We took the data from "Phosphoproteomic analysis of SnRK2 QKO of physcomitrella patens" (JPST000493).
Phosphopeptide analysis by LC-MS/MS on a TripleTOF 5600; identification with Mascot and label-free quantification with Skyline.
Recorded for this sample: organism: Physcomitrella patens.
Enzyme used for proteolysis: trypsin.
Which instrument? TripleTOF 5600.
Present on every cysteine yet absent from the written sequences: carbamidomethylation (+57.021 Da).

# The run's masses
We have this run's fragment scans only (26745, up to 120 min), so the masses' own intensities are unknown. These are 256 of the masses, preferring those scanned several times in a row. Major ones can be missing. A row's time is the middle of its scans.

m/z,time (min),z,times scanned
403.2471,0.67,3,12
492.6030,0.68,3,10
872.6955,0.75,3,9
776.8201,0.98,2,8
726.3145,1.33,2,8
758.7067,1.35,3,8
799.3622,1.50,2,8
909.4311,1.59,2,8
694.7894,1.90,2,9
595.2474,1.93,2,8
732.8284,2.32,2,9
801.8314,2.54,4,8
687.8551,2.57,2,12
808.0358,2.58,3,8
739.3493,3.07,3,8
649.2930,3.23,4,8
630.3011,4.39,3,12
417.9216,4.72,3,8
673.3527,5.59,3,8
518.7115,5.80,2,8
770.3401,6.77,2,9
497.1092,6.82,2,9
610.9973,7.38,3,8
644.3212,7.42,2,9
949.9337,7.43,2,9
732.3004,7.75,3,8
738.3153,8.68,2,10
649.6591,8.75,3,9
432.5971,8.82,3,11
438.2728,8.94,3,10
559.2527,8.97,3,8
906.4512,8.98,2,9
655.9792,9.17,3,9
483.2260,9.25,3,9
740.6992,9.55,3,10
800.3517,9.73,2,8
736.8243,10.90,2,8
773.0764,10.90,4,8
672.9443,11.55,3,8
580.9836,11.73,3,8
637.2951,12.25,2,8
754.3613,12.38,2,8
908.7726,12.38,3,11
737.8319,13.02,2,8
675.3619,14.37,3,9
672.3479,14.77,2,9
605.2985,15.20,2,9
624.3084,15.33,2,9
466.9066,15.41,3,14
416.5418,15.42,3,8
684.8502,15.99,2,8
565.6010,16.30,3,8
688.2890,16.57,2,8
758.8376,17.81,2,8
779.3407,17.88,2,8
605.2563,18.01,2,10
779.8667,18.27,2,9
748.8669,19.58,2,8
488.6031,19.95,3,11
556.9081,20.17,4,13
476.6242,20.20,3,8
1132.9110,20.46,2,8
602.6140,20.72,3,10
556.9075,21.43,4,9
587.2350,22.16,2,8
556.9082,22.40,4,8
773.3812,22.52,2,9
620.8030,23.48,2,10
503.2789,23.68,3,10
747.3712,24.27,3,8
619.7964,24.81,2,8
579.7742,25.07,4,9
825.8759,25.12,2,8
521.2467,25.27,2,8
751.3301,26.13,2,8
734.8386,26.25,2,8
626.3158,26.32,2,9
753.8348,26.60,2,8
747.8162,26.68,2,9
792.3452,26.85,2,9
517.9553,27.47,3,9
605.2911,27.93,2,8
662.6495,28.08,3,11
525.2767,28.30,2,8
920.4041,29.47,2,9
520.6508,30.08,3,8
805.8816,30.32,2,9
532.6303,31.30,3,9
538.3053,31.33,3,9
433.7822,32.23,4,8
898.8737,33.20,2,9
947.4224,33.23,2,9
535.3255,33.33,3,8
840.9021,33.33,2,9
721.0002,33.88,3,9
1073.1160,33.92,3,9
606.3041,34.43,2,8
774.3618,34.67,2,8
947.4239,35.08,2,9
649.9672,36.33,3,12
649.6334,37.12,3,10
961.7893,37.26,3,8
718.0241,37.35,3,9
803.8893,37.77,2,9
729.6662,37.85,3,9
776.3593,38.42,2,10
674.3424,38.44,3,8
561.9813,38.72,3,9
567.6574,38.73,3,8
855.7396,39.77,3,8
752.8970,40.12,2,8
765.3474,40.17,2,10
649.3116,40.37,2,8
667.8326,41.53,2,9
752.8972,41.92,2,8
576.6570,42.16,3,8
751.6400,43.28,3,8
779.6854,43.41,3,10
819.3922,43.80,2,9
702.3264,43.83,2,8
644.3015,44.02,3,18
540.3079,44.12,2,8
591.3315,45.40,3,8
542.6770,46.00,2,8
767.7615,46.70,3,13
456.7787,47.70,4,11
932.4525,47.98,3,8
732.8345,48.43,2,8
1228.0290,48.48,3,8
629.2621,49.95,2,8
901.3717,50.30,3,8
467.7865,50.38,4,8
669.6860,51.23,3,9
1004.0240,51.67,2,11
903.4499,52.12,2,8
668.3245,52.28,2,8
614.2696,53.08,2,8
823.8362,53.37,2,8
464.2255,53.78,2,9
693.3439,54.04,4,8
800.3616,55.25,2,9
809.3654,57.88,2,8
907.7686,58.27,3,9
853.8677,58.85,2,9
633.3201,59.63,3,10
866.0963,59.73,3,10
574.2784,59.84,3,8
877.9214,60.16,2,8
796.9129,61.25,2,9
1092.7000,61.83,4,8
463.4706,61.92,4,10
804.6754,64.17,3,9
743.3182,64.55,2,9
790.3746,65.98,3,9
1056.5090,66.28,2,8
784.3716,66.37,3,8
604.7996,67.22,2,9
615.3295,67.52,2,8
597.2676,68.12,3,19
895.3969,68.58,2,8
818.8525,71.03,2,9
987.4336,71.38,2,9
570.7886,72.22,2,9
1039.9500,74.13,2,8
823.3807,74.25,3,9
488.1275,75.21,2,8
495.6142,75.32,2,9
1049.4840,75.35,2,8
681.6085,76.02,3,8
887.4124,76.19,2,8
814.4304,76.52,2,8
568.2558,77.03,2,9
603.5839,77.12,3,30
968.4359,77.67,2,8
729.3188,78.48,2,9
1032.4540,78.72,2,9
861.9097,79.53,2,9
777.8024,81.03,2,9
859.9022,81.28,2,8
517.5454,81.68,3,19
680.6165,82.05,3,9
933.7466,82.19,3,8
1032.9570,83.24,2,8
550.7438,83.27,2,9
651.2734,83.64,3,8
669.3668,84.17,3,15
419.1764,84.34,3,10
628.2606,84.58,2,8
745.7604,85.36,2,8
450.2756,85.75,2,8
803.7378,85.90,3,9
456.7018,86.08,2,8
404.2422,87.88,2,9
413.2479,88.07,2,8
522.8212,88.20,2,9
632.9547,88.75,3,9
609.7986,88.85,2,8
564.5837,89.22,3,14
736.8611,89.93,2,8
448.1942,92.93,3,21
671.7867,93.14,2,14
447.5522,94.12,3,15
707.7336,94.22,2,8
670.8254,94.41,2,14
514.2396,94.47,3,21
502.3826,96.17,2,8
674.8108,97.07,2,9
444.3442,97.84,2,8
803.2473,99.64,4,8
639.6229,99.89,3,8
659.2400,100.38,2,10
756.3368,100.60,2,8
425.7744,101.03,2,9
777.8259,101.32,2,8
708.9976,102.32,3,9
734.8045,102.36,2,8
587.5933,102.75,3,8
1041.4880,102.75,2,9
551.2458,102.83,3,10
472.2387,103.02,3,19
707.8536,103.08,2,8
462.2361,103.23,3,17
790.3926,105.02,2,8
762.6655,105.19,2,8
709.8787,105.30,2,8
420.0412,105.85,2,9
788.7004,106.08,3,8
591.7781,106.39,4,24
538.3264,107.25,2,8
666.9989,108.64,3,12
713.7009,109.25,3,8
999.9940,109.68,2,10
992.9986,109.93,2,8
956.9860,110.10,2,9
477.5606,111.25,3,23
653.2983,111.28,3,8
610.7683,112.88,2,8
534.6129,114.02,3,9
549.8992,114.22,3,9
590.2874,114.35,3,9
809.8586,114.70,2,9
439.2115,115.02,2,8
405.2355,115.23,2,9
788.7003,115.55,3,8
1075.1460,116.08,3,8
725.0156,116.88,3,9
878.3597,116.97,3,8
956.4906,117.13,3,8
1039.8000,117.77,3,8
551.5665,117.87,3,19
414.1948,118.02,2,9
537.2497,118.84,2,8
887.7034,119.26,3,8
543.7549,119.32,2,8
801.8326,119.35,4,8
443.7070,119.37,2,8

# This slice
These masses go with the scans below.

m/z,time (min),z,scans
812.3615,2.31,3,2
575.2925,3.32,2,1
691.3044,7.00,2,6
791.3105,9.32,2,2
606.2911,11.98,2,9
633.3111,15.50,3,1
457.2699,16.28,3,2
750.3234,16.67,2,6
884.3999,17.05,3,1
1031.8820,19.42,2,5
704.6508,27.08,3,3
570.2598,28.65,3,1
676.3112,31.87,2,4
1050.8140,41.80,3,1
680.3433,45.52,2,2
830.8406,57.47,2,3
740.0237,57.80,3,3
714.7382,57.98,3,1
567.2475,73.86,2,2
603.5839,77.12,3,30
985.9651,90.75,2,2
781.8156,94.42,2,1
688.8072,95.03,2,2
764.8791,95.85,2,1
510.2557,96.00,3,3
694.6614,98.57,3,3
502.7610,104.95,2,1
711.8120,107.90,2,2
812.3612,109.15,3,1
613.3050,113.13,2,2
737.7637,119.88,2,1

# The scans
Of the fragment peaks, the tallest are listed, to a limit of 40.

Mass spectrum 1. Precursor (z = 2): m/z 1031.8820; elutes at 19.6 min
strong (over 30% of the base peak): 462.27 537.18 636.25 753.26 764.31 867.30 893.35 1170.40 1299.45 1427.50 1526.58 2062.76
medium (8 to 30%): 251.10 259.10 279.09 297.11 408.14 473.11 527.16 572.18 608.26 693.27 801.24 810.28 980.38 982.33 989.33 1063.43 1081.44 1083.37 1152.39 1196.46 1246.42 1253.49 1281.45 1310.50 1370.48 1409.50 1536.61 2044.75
Shortlist: {"DYEEVGAESTDGGPEDDDY": "very high"}
Matched peaks:
ion	m/z
a2	251.10
b2	279.09
y2	297.11
b3	408.14
y4	527.16
b4	537.18
internal-PEDDD	572.18
b5	636.25
b6	693.27
y6	753.26
b7	764.31
y7	810.28
y8	867.30
b8	893.35
b9	980.38
y9	982.33
b10-H2O	1063.43
b10	1081.44
y10	1083.37
y11-H2O	1152.39
y11	1170.40
b11	1196.46
b12	1253.49
y12-H2O	1281.45
y12	1299.45
b13	1310.50
y13	1370.48
y14-H2O	1409.50
y14	1427.50
y15	1526.58
b15	1536.61

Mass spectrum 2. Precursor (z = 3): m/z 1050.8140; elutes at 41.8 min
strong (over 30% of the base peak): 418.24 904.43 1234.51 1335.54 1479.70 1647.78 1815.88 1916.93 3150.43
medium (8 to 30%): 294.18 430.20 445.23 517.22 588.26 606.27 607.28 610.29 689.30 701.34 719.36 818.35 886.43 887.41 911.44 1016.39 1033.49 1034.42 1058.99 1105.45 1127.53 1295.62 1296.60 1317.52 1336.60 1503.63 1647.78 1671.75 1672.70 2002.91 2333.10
Shortlist: {"DSNLSTAESEAETPAPAPSPASETTVNSDFK": "very high"}
Matched peaks:
ion	m/z
y2	294.18
b4	430.20
b5	517.22
y5	610.29
b7	689.30
b8	818.35
y8	911.44
b10	1034.42
y21++	1058.99
b11	1105.45
y10	1127.53
b12	1234.51
y12	1295.62
b13-H2O	1317.52
b13	1335.54
y14	1479.70
b15	1503.63
y16	1647.78
b17	1671.75
y18	1815.88
y19	1916.93
y23	2333.10
prec	3150.43

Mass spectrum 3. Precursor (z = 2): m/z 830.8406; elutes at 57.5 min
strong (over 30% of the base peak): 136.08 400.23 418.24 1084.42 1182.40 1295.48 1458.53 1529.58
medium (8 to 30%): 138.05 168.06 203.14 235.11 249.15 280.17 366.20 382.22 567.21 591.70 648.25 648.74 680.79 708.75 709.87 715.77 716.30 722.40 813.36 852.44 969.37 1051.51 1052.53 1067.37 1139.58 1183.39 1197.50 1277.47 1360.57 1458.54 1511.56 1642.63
Shortlist: {"SDSAS(+79.97)HETTADLYAL": "very low", "S(+79.97)DSASHETTADLYAL": "very low", "SDS(+79.97)ASHETTADLYAL": "very low", "SDSASHET(+79.97)TADLYAL": "very low"}
Matched peaks, assuming the first:
ion	m/z
immonium Y	136.08
y2	203.14
y3	366.20
b6-H3PO4	567.21
b11++	591.70
b12++	648.25
b13-H3PO4++	680.79
b14-H3PO4++	716.30
b10-H3PO4	969.37
b10	1067.37
b11-H3PO4	1084.42
b11	1182.40
b12-H3PO4	1197.50
b12-H2O	1277.47
b12	1295.48
b13-H3PO4	1360.57
b13	1458.54
b14-H2O	1511.56
b14	1529.58

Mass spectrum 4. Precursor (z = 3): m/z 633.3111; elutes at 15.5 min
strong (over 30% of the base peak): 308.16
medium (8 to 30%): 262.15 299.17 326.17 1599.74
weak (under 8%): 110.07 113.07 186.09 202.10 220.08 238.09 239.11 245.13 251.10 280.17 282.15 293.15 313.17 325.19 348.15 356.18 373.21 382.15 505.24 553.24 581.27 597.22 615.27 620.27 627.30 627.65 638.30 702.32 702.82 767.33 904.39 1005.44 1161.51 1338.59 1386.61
Shortlist: {"QGLPVQNGVTHFDAGDSR": "very high"}
Matched peaks:
ion	m/z
immonium H	110.07
y2	262.15
b3-NH3	282.15
b3	299.17
internal-PVQ	325.19
y5	505.24
y11++	581.27
y6	620.27
prec-H2O+++	627.30
prec-NH3+++	627.65
y12++	638.30
y13++	702.32
y7	767.33
y8	904.39
y9	1005.44
y11	1161.51
y13-NH3	1386.61
y15	1599.74

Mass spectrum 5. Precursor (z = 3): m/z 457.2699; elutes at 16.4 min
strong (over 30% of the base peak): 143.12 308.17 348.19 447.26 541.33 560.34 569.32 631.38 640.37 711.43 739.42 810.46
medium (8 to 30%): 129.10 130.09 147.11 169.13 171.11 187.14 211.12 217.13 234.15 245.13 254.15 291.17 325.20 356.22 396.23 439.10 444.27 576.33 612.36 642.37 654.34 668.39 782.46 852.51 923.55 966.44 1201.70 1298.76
Shortlist: {"APARPFVAIVGGSK": "very high"}
Matched peaks:
ion	m/z
y1-H2O	129.10
y1-NH3	130.09
internal-VA-CO	143.12
y1	147.11
internal-VA	171.11
internal-PF-CO	217.13
y2	234.15
internal-PF	245.13
y3	291.17
internal-PAR	325.20
y4	348.19
b4	396.23
y5	447.26
y6	560.34
internal-PARPF	569.32
b13++	612.36
y7	631.38
b6	640.37
internal-PARPFV	668.39
a7	711.43
b7	739.42
b8	810.46
b9	923.55
y12	1201.70
y13	1298.76

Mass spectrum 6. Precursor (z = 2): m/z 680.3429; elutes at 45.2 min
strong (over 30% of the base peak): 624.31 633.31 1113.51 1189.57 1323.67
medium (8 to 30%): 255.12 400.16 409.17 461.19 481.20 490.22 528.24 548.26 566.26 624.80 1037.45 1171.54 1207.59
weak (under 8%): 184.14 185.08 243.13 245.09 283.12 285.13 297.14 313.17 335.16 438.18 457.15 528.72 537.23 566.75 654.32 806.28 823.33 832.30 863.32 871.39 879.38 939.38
Shortlist: no confident match

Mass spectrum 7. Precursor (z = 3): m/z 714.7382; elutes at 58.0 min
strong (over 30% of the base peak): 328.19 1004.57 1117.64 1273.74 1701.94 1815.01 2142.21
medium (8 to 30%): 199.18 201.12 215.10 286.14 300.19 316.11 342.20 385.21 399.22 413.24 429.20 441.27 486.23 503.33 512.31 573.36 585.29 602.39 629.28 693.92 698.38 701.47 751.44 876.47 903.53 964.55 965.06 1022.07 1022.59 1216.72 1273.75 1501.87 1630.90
Shortlist: {"VDIIAEDLGVITSDVVSLRK": "very high"}
Matched peaks:
ion	m/z
internal-SL	201.12
b2	215.10
internal-DLG	286.14
a3	300.19
internal-AED	316.11
b3	328.19
internal-DLGV	385.21
internal-IAED	429.20
b4	441.27
y4	503.33
b5	512.31
y5	602.39
y13++	693.92
y6	701.47
y14++	751.44
y8	903.53
y18++	964.55
y9	1004.57
y19++	1022.07
y10	1117.64
y11	1216.72
y12	1273.75
y14	1501.87
y15	1630.90
y16	1701.94
y17	1815.01
prec	2142.21

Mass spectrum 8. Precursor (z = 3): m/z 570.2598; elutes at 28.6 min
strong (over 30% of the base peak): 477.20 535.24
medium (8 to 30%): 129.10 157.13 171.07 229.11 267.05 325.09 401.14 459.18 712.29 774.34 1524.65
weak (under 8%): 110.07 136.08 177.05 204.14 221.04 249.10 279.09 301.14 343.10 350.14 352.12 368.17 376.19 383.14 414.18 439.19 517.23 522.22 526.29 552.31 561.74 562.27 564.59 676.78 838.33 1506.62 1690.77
Shortlist: {"ALTATEHFEM(+15.99)WGDGK": "very high"}
Matched peaks:
ion	m/z
y1-H2O	129.10
a2	157.13
y4	376.19
internal-EHF	414.18
internal-ATEH	439.19
y9++	561.74
y5	562.27
prec-NH3+++	564.59
y11++	676.78
y12++	712.29
y7	838.33
y13-H2O	1506.62
y13	1524.65

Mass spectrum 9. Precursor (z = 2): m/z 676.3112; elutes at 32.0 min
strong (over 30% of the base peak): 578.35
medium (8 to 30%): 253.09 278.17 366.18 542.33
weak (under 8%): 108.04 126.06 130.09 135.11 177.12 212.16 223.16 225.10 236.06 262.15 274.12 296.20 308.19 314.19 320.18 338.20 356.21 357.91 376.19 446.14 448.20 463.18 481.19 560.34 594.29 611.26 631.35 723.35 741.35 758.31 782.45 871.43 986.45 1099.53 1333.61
Shortlist: {"DHIDIFYADDK": "very high"}
Matched peaks:
ion	m/z
y1-NH3	130.09
a2	225.10
b2	253.09
b3	366.18
y4	448.20
b5	594.29
y5	611.26
b6-H2O	723.35
b6	741.35
y8	986.45
y9	1099.53

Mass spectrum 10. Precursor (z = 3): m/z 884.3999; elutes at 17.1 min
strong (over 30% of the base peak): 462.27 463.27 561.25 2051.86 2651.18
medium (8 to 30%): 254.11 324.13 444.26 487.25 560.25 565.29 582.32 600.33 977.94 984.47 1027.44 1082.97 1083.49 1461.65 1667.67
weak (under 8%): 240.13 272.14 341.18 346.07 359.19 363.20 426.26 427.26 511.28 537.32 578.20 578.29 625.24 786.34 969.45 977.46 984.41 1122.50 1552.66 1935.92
Shortlist: {"ASVTQIPSSLPTSGSSS(+79.97)PNSGHETSR": "very low", "ASVTQIPSSLPTSGSSSPNS(+79.97)GHETSR": "very low", "ASVTQIPSSLPTSGSS(+79.97)SPNSGHETSR": "very low", "ASVTQIPSSLPTSGSSSPNSGHETS(+79.97)R": "very low"}
Matched peaks, assuming the first:
ion	m/z
b3-H2O	240.13
internal-GHE	324.13
b4-H2O	341.18
b4	359.19
y3	363.20
b5	487.25
b6-H2O	582.32
b6	600.33
y21++	1082.97
y16	1667.67
y20	2051.86
prec	2651.18

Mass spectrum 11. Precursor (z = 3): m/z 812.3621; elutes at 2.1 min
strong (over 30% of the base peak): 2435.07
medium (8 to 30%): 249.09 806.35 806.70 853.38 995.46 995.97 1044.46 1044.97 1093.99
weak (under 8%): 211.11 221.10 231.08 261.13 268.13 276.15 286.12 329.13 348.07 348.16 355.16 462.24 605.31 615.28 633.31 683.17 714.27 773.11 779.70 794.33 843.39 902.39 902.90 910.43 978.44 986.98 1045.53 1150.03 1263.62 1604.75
Shortlist: {"M(+15.99)TVGNLTGSQS(+79.97)PNENYESVRR": "moderate", "M(+15.99)TVGNLTGS(+79.97)QSPNENYESVRR": "very low", "M(+15.99)TVGNLT(+79.97)GSQSPNENYESVRR": "very low"}
Matched peaks, assuming the first:
ion	m/z
b2-H2O	231.08
b2	249.09
b3	348.16
y7++	462.24
b6-NH3	615.28
prec-H3PO4+++	779.70
prec-H2O+++	806.35
y15-H3PO4++	853.38
y15++	902.39
y18-H3PO4++	995.46
y18++	1044.46
y19++	1093.99
y10	1263.62
y14-H3PO4	1604.75
prec	2435.07

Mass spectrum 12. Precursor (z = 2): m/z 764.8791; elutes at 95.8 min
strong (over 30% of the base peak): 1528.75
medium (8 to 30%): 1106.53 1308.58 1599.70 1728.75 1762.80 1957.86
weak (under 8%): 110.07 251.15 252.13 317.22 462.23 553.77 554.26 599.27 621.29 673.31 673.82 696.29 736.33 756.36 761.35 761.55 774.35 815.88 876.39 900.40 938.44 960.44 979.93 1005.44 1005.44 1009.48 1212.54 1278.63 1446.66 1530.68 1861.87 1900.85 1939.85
Shortlist: {"HLQGDRQDFDGLK": "low"}
Matched peaks:
ion	m/z
immonium H	110.07
b2	251.15
y3	317.22
prec-NH3++	756.36
b10	1212.54
y11	1278.63
prec	1528.75

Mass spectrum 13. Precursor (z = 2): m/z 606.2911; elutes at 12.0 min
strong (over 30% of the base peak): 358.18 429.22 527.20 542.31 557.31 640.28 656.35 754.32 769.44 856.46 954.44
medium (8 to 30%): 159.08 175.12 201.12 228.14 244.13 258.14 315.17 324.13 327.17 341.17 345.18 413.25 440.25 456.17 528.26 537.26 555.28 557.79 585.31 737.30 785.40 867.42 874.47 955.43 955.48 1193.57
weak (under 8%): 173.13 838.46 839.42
Shortlist: {"TGVSLNLANS(+79.97)R": "very high"}
Matched peaks:
ion	m/z
b2	159.08
internal-SL-CO	173.13
y1	175.12
internal-SL	201.12
internal-LN	228.14
internal-GVS	244.13
b3	258.14
internal-SLN	315.17
b4-H2O	327.17
b4	345.18
y3-H3PO4	358.18
y4-H3PO4	429.22
b5-H2O	440.25
y3	456.17
y4	527.20
y5-H3PO4	542.31
b6-NH3	555.28
prec-H3PO4++	557.31
y5	640.28
y6-H3PO4	656.35
y6-NH3	737.30
y6	754.32
y7-H3PO4	769.44
y8-H3PO4	856.46
y7	867.42
y8	954.44

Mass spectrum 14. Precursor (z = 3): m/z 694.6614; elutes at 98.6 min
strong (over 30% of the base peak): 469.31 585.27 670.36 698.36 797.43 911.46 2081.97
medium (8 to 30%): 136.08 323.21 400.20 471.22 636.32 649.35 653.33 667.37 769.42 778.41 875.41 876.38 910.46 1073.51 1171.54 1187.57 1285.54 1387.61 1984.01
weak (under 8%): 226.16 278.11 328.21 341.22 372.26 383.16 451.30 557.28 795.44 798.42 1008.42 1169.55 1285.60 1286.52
Shortlist: {"RQDANLVNYDQES(+79.97)PPKK": "very high"}
Matched peaks:
ion	m/z
immonium Y	136.08
internal-NY	278.11
y3	372.26
b3-NH3	383.16
b3	400.20
y4	469.31
b4	471.22
b5	585.27
y5	636.32
y6-H3PO4	667.37
a6	670.36
b6	698.36
y7-H3PO4	795.44
b7	797.43
y7-H2O	875.41
y7-NH3	876.38
y8-H3PO4	910.46
b8	911.46
y8	1008.42
y9-H3PO4	1073.51
b10-H2O	1171.54
y10-H3PO4	1187.57
y10	1285.54
prec	2081.97

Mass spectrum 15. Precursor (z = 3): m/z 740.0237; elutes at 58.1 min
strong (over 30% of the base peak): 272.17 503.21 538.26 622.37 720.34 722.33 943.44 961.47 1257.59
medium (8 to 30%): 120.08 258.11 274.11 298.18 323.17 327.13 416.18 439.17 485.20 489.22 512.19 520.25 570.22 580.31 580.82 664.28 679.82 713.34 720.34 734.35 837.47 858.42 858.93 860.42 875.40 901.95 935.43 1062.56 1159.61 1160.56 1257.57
Shortlist: {"SGEAASPIFTPPQSQPLAS(+79.97)PR": "very high"}
Matched peaks:
ion	m/z
immonium F	120.08
internal-GEA	258.11
y2	272.17
b3	274.11
internal-PPQ	323.17
b4-H2O	327.13
b5	416.18
y3	439.17
b6-H2O	485.20
b6	503.21
y11-H3PO4++	580.31
y6-H3PO4	622.37
y12++	679.82
b8	713.34
y6	720.34
prec-NH3+++	734.35
y8-H3PO4	837.47
y15++	858.42
b9	860.42
y16++	901.95
y8	935.43
b10-H2O	943.44
b10	961.47
y10-H3PO4	1062.56
y11-H3PO4	1159.61
y10	1160.56
y11	1257.59

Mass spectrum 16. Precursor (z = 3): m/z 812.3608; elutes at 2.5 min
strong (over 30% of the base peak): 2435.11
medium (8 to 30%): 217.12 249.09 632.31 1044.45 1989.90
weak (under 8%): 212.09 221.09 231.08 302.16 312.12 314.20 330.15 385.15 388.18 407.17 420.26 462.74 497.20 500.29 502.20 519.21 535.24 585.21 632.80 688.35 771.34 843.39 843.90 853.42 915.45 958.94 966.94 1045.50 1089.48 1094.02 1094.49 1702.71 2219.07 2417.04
Shortlist: {"M(+15.99)TVGNLTGSQS(+79.97)PNENYESVRR": "low", "M(+15.99)TVGNLTGSQSPNENY(+79.97)ESVRR": "very low", "M(+15.99)TVGNLTGS(+79.97)QSPNENYESVRR": "very low"}
Matched peaks, assuming the first:
ion	m/z
b2-H2O	231.08
b2	249.09
y2-NH3	314.20
b3-H2O	330.15
y4-NH3	500.29
b5-NH3	502.20
b6	632.31
y16++	958.94
y17-H3PO4++	966.94
y18++	1044.45
y14	1702.71
y18-H3PO4	1989.90

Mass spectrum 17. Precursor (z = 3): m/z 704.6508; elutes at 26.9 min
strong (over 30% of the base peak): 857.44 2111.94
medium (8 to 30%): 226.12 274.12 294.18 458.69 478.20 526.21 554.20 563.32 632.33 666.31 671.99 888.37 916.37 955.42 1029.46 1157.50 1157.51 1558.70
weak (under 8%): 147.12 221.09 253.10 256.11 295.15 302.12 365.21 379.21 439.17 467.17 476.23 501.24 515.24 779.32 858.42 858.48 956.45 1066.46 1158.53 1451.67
Shortlist: {"DWDHPQHLQPQS(+79.97)PTAFK": "very high"}
Matched peaks:
ion	m/z
a2	274.12
y2	294.18
b2	302.12
y3	365.21
internal-QHL	379.21
internal-WDH	439.17
b7++	458.69
internal-DHPQ	478.20
b4	554.20
y5	563.32
y6-H3PO4	632.33
prec-H3PO4+++	671.99
b6	779.32
y8-H3PO4	857.44
a7	888.37
b7	916.37
y8	955.42
b8	1029.46
y9-NH3	1066.46
b9	1157.51
b12-H3PO4	1451.67
prec	2111.94

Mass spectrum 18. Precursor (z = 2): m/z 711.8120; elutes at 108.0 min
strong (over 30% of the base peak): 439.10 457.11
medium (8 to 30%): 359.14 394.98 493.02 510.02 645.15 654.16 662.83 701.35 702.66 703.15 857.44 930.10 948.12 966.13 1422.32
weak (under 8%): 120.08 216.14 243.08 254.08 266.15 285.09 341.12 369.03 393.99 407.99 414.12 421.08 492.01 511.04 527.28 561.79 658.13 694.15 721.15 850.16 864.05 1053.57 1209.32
Shortlist: {"DSS(+79.97)PVGVGAHFNR": "high", "DS(+79.97)SPVGVGAHFNR": "very low"}
Matched peaks, assuming the first:
ion	m/z
immonium F	120.08
y10++	527.28
y11-H3PO4++	561.79
prec-H3PO4++	662.83
y6	701.35
y8	857.44
y10	1053.57

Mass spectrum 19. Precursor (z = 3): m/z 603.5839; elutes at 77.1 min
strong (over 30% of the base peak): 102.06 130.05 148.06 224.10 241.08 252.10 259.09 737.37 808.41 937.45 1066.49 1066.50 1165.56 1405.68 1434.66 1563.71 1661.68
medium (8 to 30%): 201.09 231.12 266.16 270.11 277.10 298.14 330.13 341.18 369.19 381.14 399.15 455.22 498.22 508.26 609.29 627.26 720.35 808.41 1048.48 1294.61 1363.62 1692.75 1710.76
Shortlist: {"KHNQTGAAEEVES(+79.97)AEE": "very high"}
Matched peaks:
ion	m/z
immonium E	102.06
y1-H2O	130.05
y1	148.06
internal-AE	201.09
y2-H2O	259.09
b2	266.16
y2	277.10
y3-H2O	330.13
b7++	369.19
b4	508.26
b7-NH3	720.35
b7	737.37
b8	808.41
b9	937.45
b10-H2O	1048.48
b10	1066.49
b11	1165.56
b12	1294.61
b13-H3PO4	1363.62
b14-H3PO4	1434.66
b15-H3PO4	1563.71
b15	1661.68

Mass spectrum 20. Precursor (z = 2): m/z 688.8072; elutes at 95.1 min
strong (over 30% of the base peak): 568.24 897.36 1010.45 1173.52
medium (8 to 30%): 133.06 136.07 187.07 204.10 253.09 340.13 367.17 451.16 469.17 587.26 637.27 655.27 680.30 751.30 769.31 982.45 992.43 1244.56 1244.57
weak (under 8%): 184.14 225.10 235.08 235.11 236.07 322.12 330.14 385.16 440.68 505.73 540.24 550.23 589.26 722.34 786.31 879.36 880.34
Shortlist: {"DHSEVSNQLYAN": "very high"}
Matched peaks:
ion	m/z
y1	133.06
immonium Y	136.07
y2-NH3	187.07
y2	204.10
a2	225.10
b2-H2O	235.08
internal-YA	235.11
b2	253.09
b3-H2O	322.12
internal-SNQ	330.14
b3	340.13
y3	367.17
b7++	385.16
b8-NH3++	440.68
b4-H2O	451.16
b4	469.17
b9++	505.73
a5	540.24
b5-H2O	550.23
b5	568.24
b10++	587.26
b6-H2O	637.27
b6	655.27
prec-NH3++	680.30
y6	722.34
b7-H2O	751.30
b7	769.31
b8-H2O	879.36
b8-NH3	880.34
b8	897.36
b9-H2O	992.43
b9	1010.45
b10	1173.52
b11	1244.56

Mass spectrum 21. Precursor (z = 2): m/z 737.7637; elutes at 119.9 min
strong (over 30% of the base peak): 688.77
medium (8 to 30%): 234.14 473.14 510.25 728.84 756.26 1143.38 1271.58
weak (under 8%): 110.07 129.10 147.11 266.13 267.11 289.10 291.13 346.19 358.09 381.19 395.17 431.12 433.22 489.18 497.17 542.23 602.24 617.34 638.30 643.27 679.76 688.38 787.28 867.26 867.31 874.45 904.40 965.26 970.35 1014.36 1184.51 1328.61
Shortlist: {"(+42.01)-MS(+79.97)DDEHQFESK": "very high"}
Matched peaks:
ion	m/z
y1	147.11
y2	234.14
internal-EH	267.11
y4	510.25
internal-EHQF	542.23
y10-H3PO4++	602.24
y5	638.30
prec-H3PO4++	688.77
y7	904.40
b7	965.26
b8-H3PO4	1014.36
b9-H3PO4	1143.38

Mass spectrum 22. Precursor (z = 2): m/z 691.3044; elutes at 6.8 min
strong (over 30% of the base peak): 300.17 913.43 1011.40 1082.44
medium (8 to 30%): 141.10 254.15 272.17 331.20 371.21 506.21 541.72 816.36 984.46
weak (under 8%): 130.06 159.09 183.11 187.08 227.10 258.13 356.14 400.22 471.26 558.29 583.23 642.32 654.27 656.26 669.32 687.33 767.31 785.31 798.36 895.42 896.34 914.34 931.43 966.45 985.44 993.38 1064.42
Shortlist: {"LWAPEESAS(+79.97)PSK": "high"}
Matched peaks:
ion	m/z
immonium W	159.09
a2	272.17
b2	300.17
y3	331.20
internal-PEE	356.14
b3	371.21
y4-H3PO4	400.22
y5-H3PO4	471.26
y9++	506.21
y10++	541.72
y6-H3PO4	558.29
prec-H3PO4++	642.32
y6	656.26
y7-H3PO4	687.33
y7	785.31
y8-H3PO4	816.36
y8-H2O	896.34
y9-H3PO4	913.43
y8	914.34
y10-H3PO4	984.46
y9-H2O	993.38
y9	1011.40
y10-H2O	1064.42
y10	1082.44

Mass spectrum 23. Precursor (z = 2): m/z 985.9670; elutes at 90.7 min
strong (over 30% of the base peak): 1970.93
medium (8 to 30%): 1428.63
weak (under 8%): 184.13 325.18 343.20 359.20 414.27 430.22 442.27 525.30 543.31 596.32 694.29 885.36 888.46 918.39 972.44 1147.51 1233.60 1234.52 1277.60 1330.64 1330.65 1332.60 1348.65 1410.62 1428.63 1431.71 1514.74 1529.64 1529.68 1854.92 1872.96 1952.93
Shortlist: {"LTQVTPPSTQSHPAS(+79.97)PSR": "very high"}
Matched peaks:
ion	m/z
b3-H2O	325.18
b3	343.20
y3	359.20
a4	414.27
b4	442.27
b5-H2O	525.30
b5	543.31
y6-H3PO4	596.32
y6	694.29
y8	918.39
y10	1147.51
y12-H3PO4	1233.60
y11	1234.52
y13-H3PO4	1330.65
y13-H2O	1410.62
y13	1428.63
y14-H3PO4	1431.71
b15-H3PO4	1514.74
y14	1529.68
prec	1970.93

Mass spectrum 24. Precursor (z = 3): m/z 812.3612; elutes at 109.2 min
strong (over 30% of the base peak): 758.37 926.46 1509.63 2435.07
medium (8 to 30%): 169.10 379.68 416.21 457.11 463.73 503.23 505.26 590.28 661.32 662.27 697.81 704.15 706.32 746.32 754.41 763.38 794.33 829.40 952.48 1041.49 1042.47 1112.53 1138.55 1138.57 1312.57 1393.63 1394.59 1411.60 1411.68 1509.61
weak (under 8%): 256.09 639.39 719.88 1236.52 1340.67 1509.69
Shortlist: {"VGNLRVDS(+79.97)EGESADPAPASSPDGK": "very high"}
Matched peaks:
ion	m/z
internal-PA	169.10
y8++	379.68
y4	416.21
y10++	463.73
b10-H3PO4++	505.26
y6	590.28
b6	639.39
y7	661.32
b12++	662.27
b13++	697.81
b14-H3PO4++	706.32
b14-H2O++	746.32
b7	754.41
y8	758.37
y9	829.40
y10	926.46
b9-H3PO4	952.48
y11	1041.49
y12	1112.53
b11-H3PO4	1138.55
b11	1236.52
b13	1394.59
b14	1509.63
prec	2435.07

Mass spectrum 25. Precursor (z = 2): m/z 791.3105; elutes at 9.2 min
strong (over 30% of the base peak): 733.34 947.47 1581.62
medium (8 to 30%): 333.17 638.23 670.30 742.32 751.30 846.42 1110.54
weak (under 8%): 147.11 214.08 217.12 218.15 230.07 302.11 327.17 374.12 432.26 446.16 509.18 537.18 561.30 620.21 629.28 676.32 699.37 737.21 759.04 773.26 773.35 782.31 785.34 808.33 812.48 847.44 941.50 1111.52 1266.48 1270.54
Shortlist: {"SGS(+79.97)CYTLGDEVDAK": "high", "S(+79.97)GSCYTLGDEVDAK": "very low"}
Matched peaks, assuming the first:
ion	m/z
y1	147.11
b3-H3PO4	214.08
y3	333.17
b4-H3PO4	374.12
b5-H3PO4	537.18
y5	561.30
b6-H3PO4	638.23
y12-H3PO4++	670.30
y6	676.32
y7	733.34
prec-H3PO4++	742.32
b7-H3PO4	751.30
prec-H2O++	782.31
b8-H3PO4	808.33
y8	846.42
y9	947.47
y10	1110.54
b12-H3PO4	1266.48
y11	1270.54
prec	1581.62

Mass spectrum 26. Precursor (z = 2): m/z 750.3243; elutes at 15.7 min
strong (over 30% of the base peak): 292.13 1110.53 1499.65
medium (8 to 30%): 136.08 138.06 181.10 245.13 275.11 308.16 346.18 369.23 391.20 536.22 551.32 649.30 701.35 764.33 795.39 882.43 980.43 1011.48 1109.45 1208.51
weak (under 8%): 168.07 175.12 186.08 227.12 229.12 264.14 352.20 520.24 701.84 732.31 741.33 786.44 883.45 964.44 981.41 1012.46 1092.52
Shortlist: {"YQVESEDIS(+79.97)PPR": "very high"}
Matched peaks:
ion	m/z
immonium Y	136.08
y1	175.12
internal-VE	229.12
a2	264.14
b2	292.13
y3-NH3	352.20
y3	369.23
b3	391.20
b4	520.24
y4	536.22
y5	649.30
prec-H2O++	741.33
y6	764.33
y7-H3PO4	795.39
y8-H3PO4	882.43
b8	964.44
y8	980.43
y9-H3PO4	1011.48
y9	1109.45
y10-H3PO4	1110.53
y10	1208.51
prec	1499.65

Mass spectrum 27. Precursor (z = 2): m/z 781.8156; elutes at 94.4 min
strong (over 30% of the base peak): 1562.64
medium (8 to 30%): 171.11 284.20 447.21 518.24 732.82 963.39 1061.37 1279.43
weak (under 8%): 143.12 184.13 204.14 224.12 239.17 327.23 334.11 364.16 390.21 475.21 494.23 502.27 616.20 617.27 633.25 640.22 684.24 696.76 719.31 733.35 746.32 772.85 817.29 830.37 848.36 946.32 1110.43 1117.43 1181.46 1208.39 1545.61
Shortlist: {"GILAM(+15.99)DESNAT(+79.97)CGK": "high", "GILAM(+15.99)DES(+79.97)NATCGK": "very low"}
Matched peaks, assuming the first:
ion	m/z
b2	171.11
b3	284.20
internal-AM(+15.99)D	334.11
y3	364.16
y4-H3PO4	447.21
b5	502.27
y5-H3PO4	518.24
y5	616.20
y11++	640.22
y12++	696.76
y7-H3PO4	719.31
prec-H3PO4++	732.82
y7	817.29
y8-H3PO4	848.36
y8	946.32
y9-H3PO4	963.39
y9	1061.37
y10-H3PO4	1110.43
b11-H2O	1181.46
y10	1208.39
y11	1279.43

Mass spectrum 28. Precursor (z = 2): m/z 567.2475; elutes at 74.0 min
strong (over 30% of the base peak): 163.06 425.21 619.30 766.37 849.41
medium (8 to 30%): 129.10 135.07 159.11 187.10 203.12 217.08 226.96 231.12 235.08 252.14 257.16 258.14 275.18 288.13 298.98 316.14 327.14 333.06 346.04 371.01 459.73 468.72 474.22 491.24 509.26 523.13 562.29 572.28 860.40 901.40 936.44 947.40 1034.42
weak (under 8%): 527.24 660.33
Shortlist: {"VST(+79.97)FGASEQK": "high"}
Matched peaks:
ion	m/z
a2	159.11
b2	187.10
y2-H2O	257.16
y2-NH3	258.14
y2	275.18
y8-H3PO4++	425.21
y9-H3PO4++	468.72
y4-NH3	474.22
y4	491.24
y5	562.29
y6	619.30
y7	766.37
y8-H3PO4	849.41
y9-H3PO4	936.44
y8	947.40
y9	1034.42

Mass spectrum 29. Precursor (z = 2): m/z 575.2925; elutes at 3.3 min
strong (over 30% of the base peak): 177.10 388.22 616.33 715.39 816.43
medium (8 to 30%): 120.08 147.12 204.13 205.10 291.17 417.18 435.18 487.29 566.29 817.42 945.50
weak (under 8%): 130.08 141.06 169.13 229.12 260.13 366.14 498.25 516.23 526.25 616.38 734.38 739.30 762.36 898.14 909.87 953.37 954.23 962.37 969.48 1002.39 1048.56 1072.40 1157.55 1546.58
Shortlist: {"GFETVEVPSGK": "very high"}
Matched peaks:
ion	m/z
y1-NH3	130.08
a2	177.10
b2	205.10
internal-VE	229.12
y3	291.17
y4	388.22
b4-H2O	417.18
prec-H2O++	566.29
y6	616.33
y7	715.39
b7	762.36

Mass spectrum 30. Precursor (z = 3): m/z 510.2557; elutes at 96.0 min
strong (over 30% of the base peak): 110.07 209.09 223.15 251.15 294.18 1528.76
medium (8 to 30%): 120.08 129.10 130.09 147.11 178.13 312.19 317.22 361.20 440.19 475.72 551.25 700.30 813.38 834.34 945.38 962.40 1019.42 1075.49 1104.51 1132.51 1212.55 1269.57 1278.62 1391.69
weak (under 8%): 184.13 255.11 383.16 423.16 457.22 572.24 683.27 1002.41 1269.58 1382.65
Shortlist: {"HLQGDRQDFDGLK": "very high"}
Matched peaks:
ion	m/z
immonium H	110.07
immonium F	120.08
y1-H2O	129.10
y1-NH3	130.09
y1	147.11
a2	223.15
b2	251.15
y3	317.22
b3-H2O	361.20
b8++	475.72
b10	1212.55
b11	1269.57
y11	1278.62
b12	1382.65
y12	1391.69
prec	1528.76

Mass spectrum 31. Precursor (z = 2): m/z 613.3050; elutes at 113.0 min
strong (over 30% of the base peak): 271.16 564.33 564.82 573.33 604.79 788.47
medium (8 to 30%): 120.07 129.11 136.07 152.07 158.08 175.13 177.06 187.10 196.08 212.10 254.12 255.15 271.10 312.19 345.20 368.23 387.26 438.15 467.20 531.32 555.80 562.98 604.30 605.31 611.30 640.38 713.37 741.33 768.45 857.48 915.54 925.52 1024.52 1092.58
Shortlist: unidentified

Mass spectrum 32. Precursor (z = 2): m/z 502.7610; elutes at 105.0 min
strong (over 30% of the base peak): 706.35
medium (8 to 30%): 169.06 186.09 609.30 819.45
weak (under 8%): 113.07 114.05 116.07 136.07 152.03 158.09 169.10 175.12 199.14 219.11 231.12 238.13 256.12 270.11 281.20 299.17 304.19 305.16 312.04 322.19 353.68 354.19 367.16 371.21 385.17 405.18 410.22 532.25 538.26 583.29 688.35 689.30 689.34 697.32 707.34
Shortlist: {"GQIPASEFR": "very high"}
Matched peaks:
ion	m/z
a2	158.09
b2-NH3	169.06
internal-PA	169.10
y1	175.12
b2	186.09
b3	299.17
y2-NH3	305.16
y2	322.19
y6++	353.68
internal-PASE	385.17
y7++	410.22
y4	538.26
y5	609.30
y6-H2O	688.35
y6-NH3	689.34
y6	706.35
y7	819.45

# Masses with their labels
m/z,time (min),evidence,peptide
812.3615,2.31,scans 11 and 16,M(+15.99)TVGNLTGSQS(+79.97)PNENYESVRR (site uncertain)
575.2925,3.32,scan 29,GFETVEVPSGK
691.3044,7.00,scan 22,LWAPEESAS(+79.97)PSK
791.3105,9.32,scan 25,SGS(+79.97)CYTLGDEVDAK (site uncertain)
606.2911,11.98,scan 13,TGVSLNLANS(+79.97)R
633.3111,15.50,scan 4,QGLPVQNGVTHFDAGDSR
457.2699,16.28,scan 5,APARPFVAIVGGSK
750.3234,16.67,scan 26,YQVESEDIS(+79.97)PPR
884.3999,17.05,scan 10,ASVTQIPSSLPTSGSSS(+79.97)PNSGHETSR (only a guess)
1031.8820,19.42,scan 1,DYEEVGAESTDGGPEDDDY
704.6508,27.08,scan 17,DWDHPQHLQPQS(+79.97)PTAFK
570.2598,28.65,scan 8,ALTATEHFEM(+15.99)WGDGK
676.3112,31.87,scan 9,DHIDIFYADDK
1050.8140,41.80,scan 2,DSNLSTAESEAETPAPAPSPASETTVNSDFK
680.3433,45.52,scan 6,not assigned
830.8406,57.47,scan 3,SDSAS(+79.97)HETTADLYAL (site uncertain)
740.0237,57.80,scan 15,SGEAASPIFTPPQSQPLAS(+79.97)PR
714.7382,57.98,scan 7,VDIIAEDLGVITSDVVSLRK
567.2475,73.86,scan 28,VST(+79.97)FGASEQK
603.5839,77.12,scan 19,KHNQTGAAEEVES(+79.97)AEE
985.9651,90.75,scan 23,LTQVTPPSTQSHPAS(+79.97)PSR
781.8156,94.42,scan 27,GILAM(+15.99)DESNAT(+79.97)CGK (site uncertain)
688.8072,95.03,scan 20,DHSEVSNQLYAN
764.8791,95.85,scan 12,HLQGDRQDFDGLK (uncertain)
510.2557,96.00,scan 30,HLQGDRQDFDGLK
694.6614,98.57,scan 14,RQDANLVNYDQES(+79.97)PPKK
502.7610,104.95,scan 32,GQIPASEFR
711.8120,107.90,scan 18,DSS(+79.97)PVGVGAHFNR (site uncertain)
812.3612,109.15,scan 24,VGNLRVDS(+79.97)EGESADPAPASSPDGK
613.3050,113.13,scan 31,not assigned
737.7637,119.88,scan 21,(+42.01)-MS(+79.97)DDEHQFESK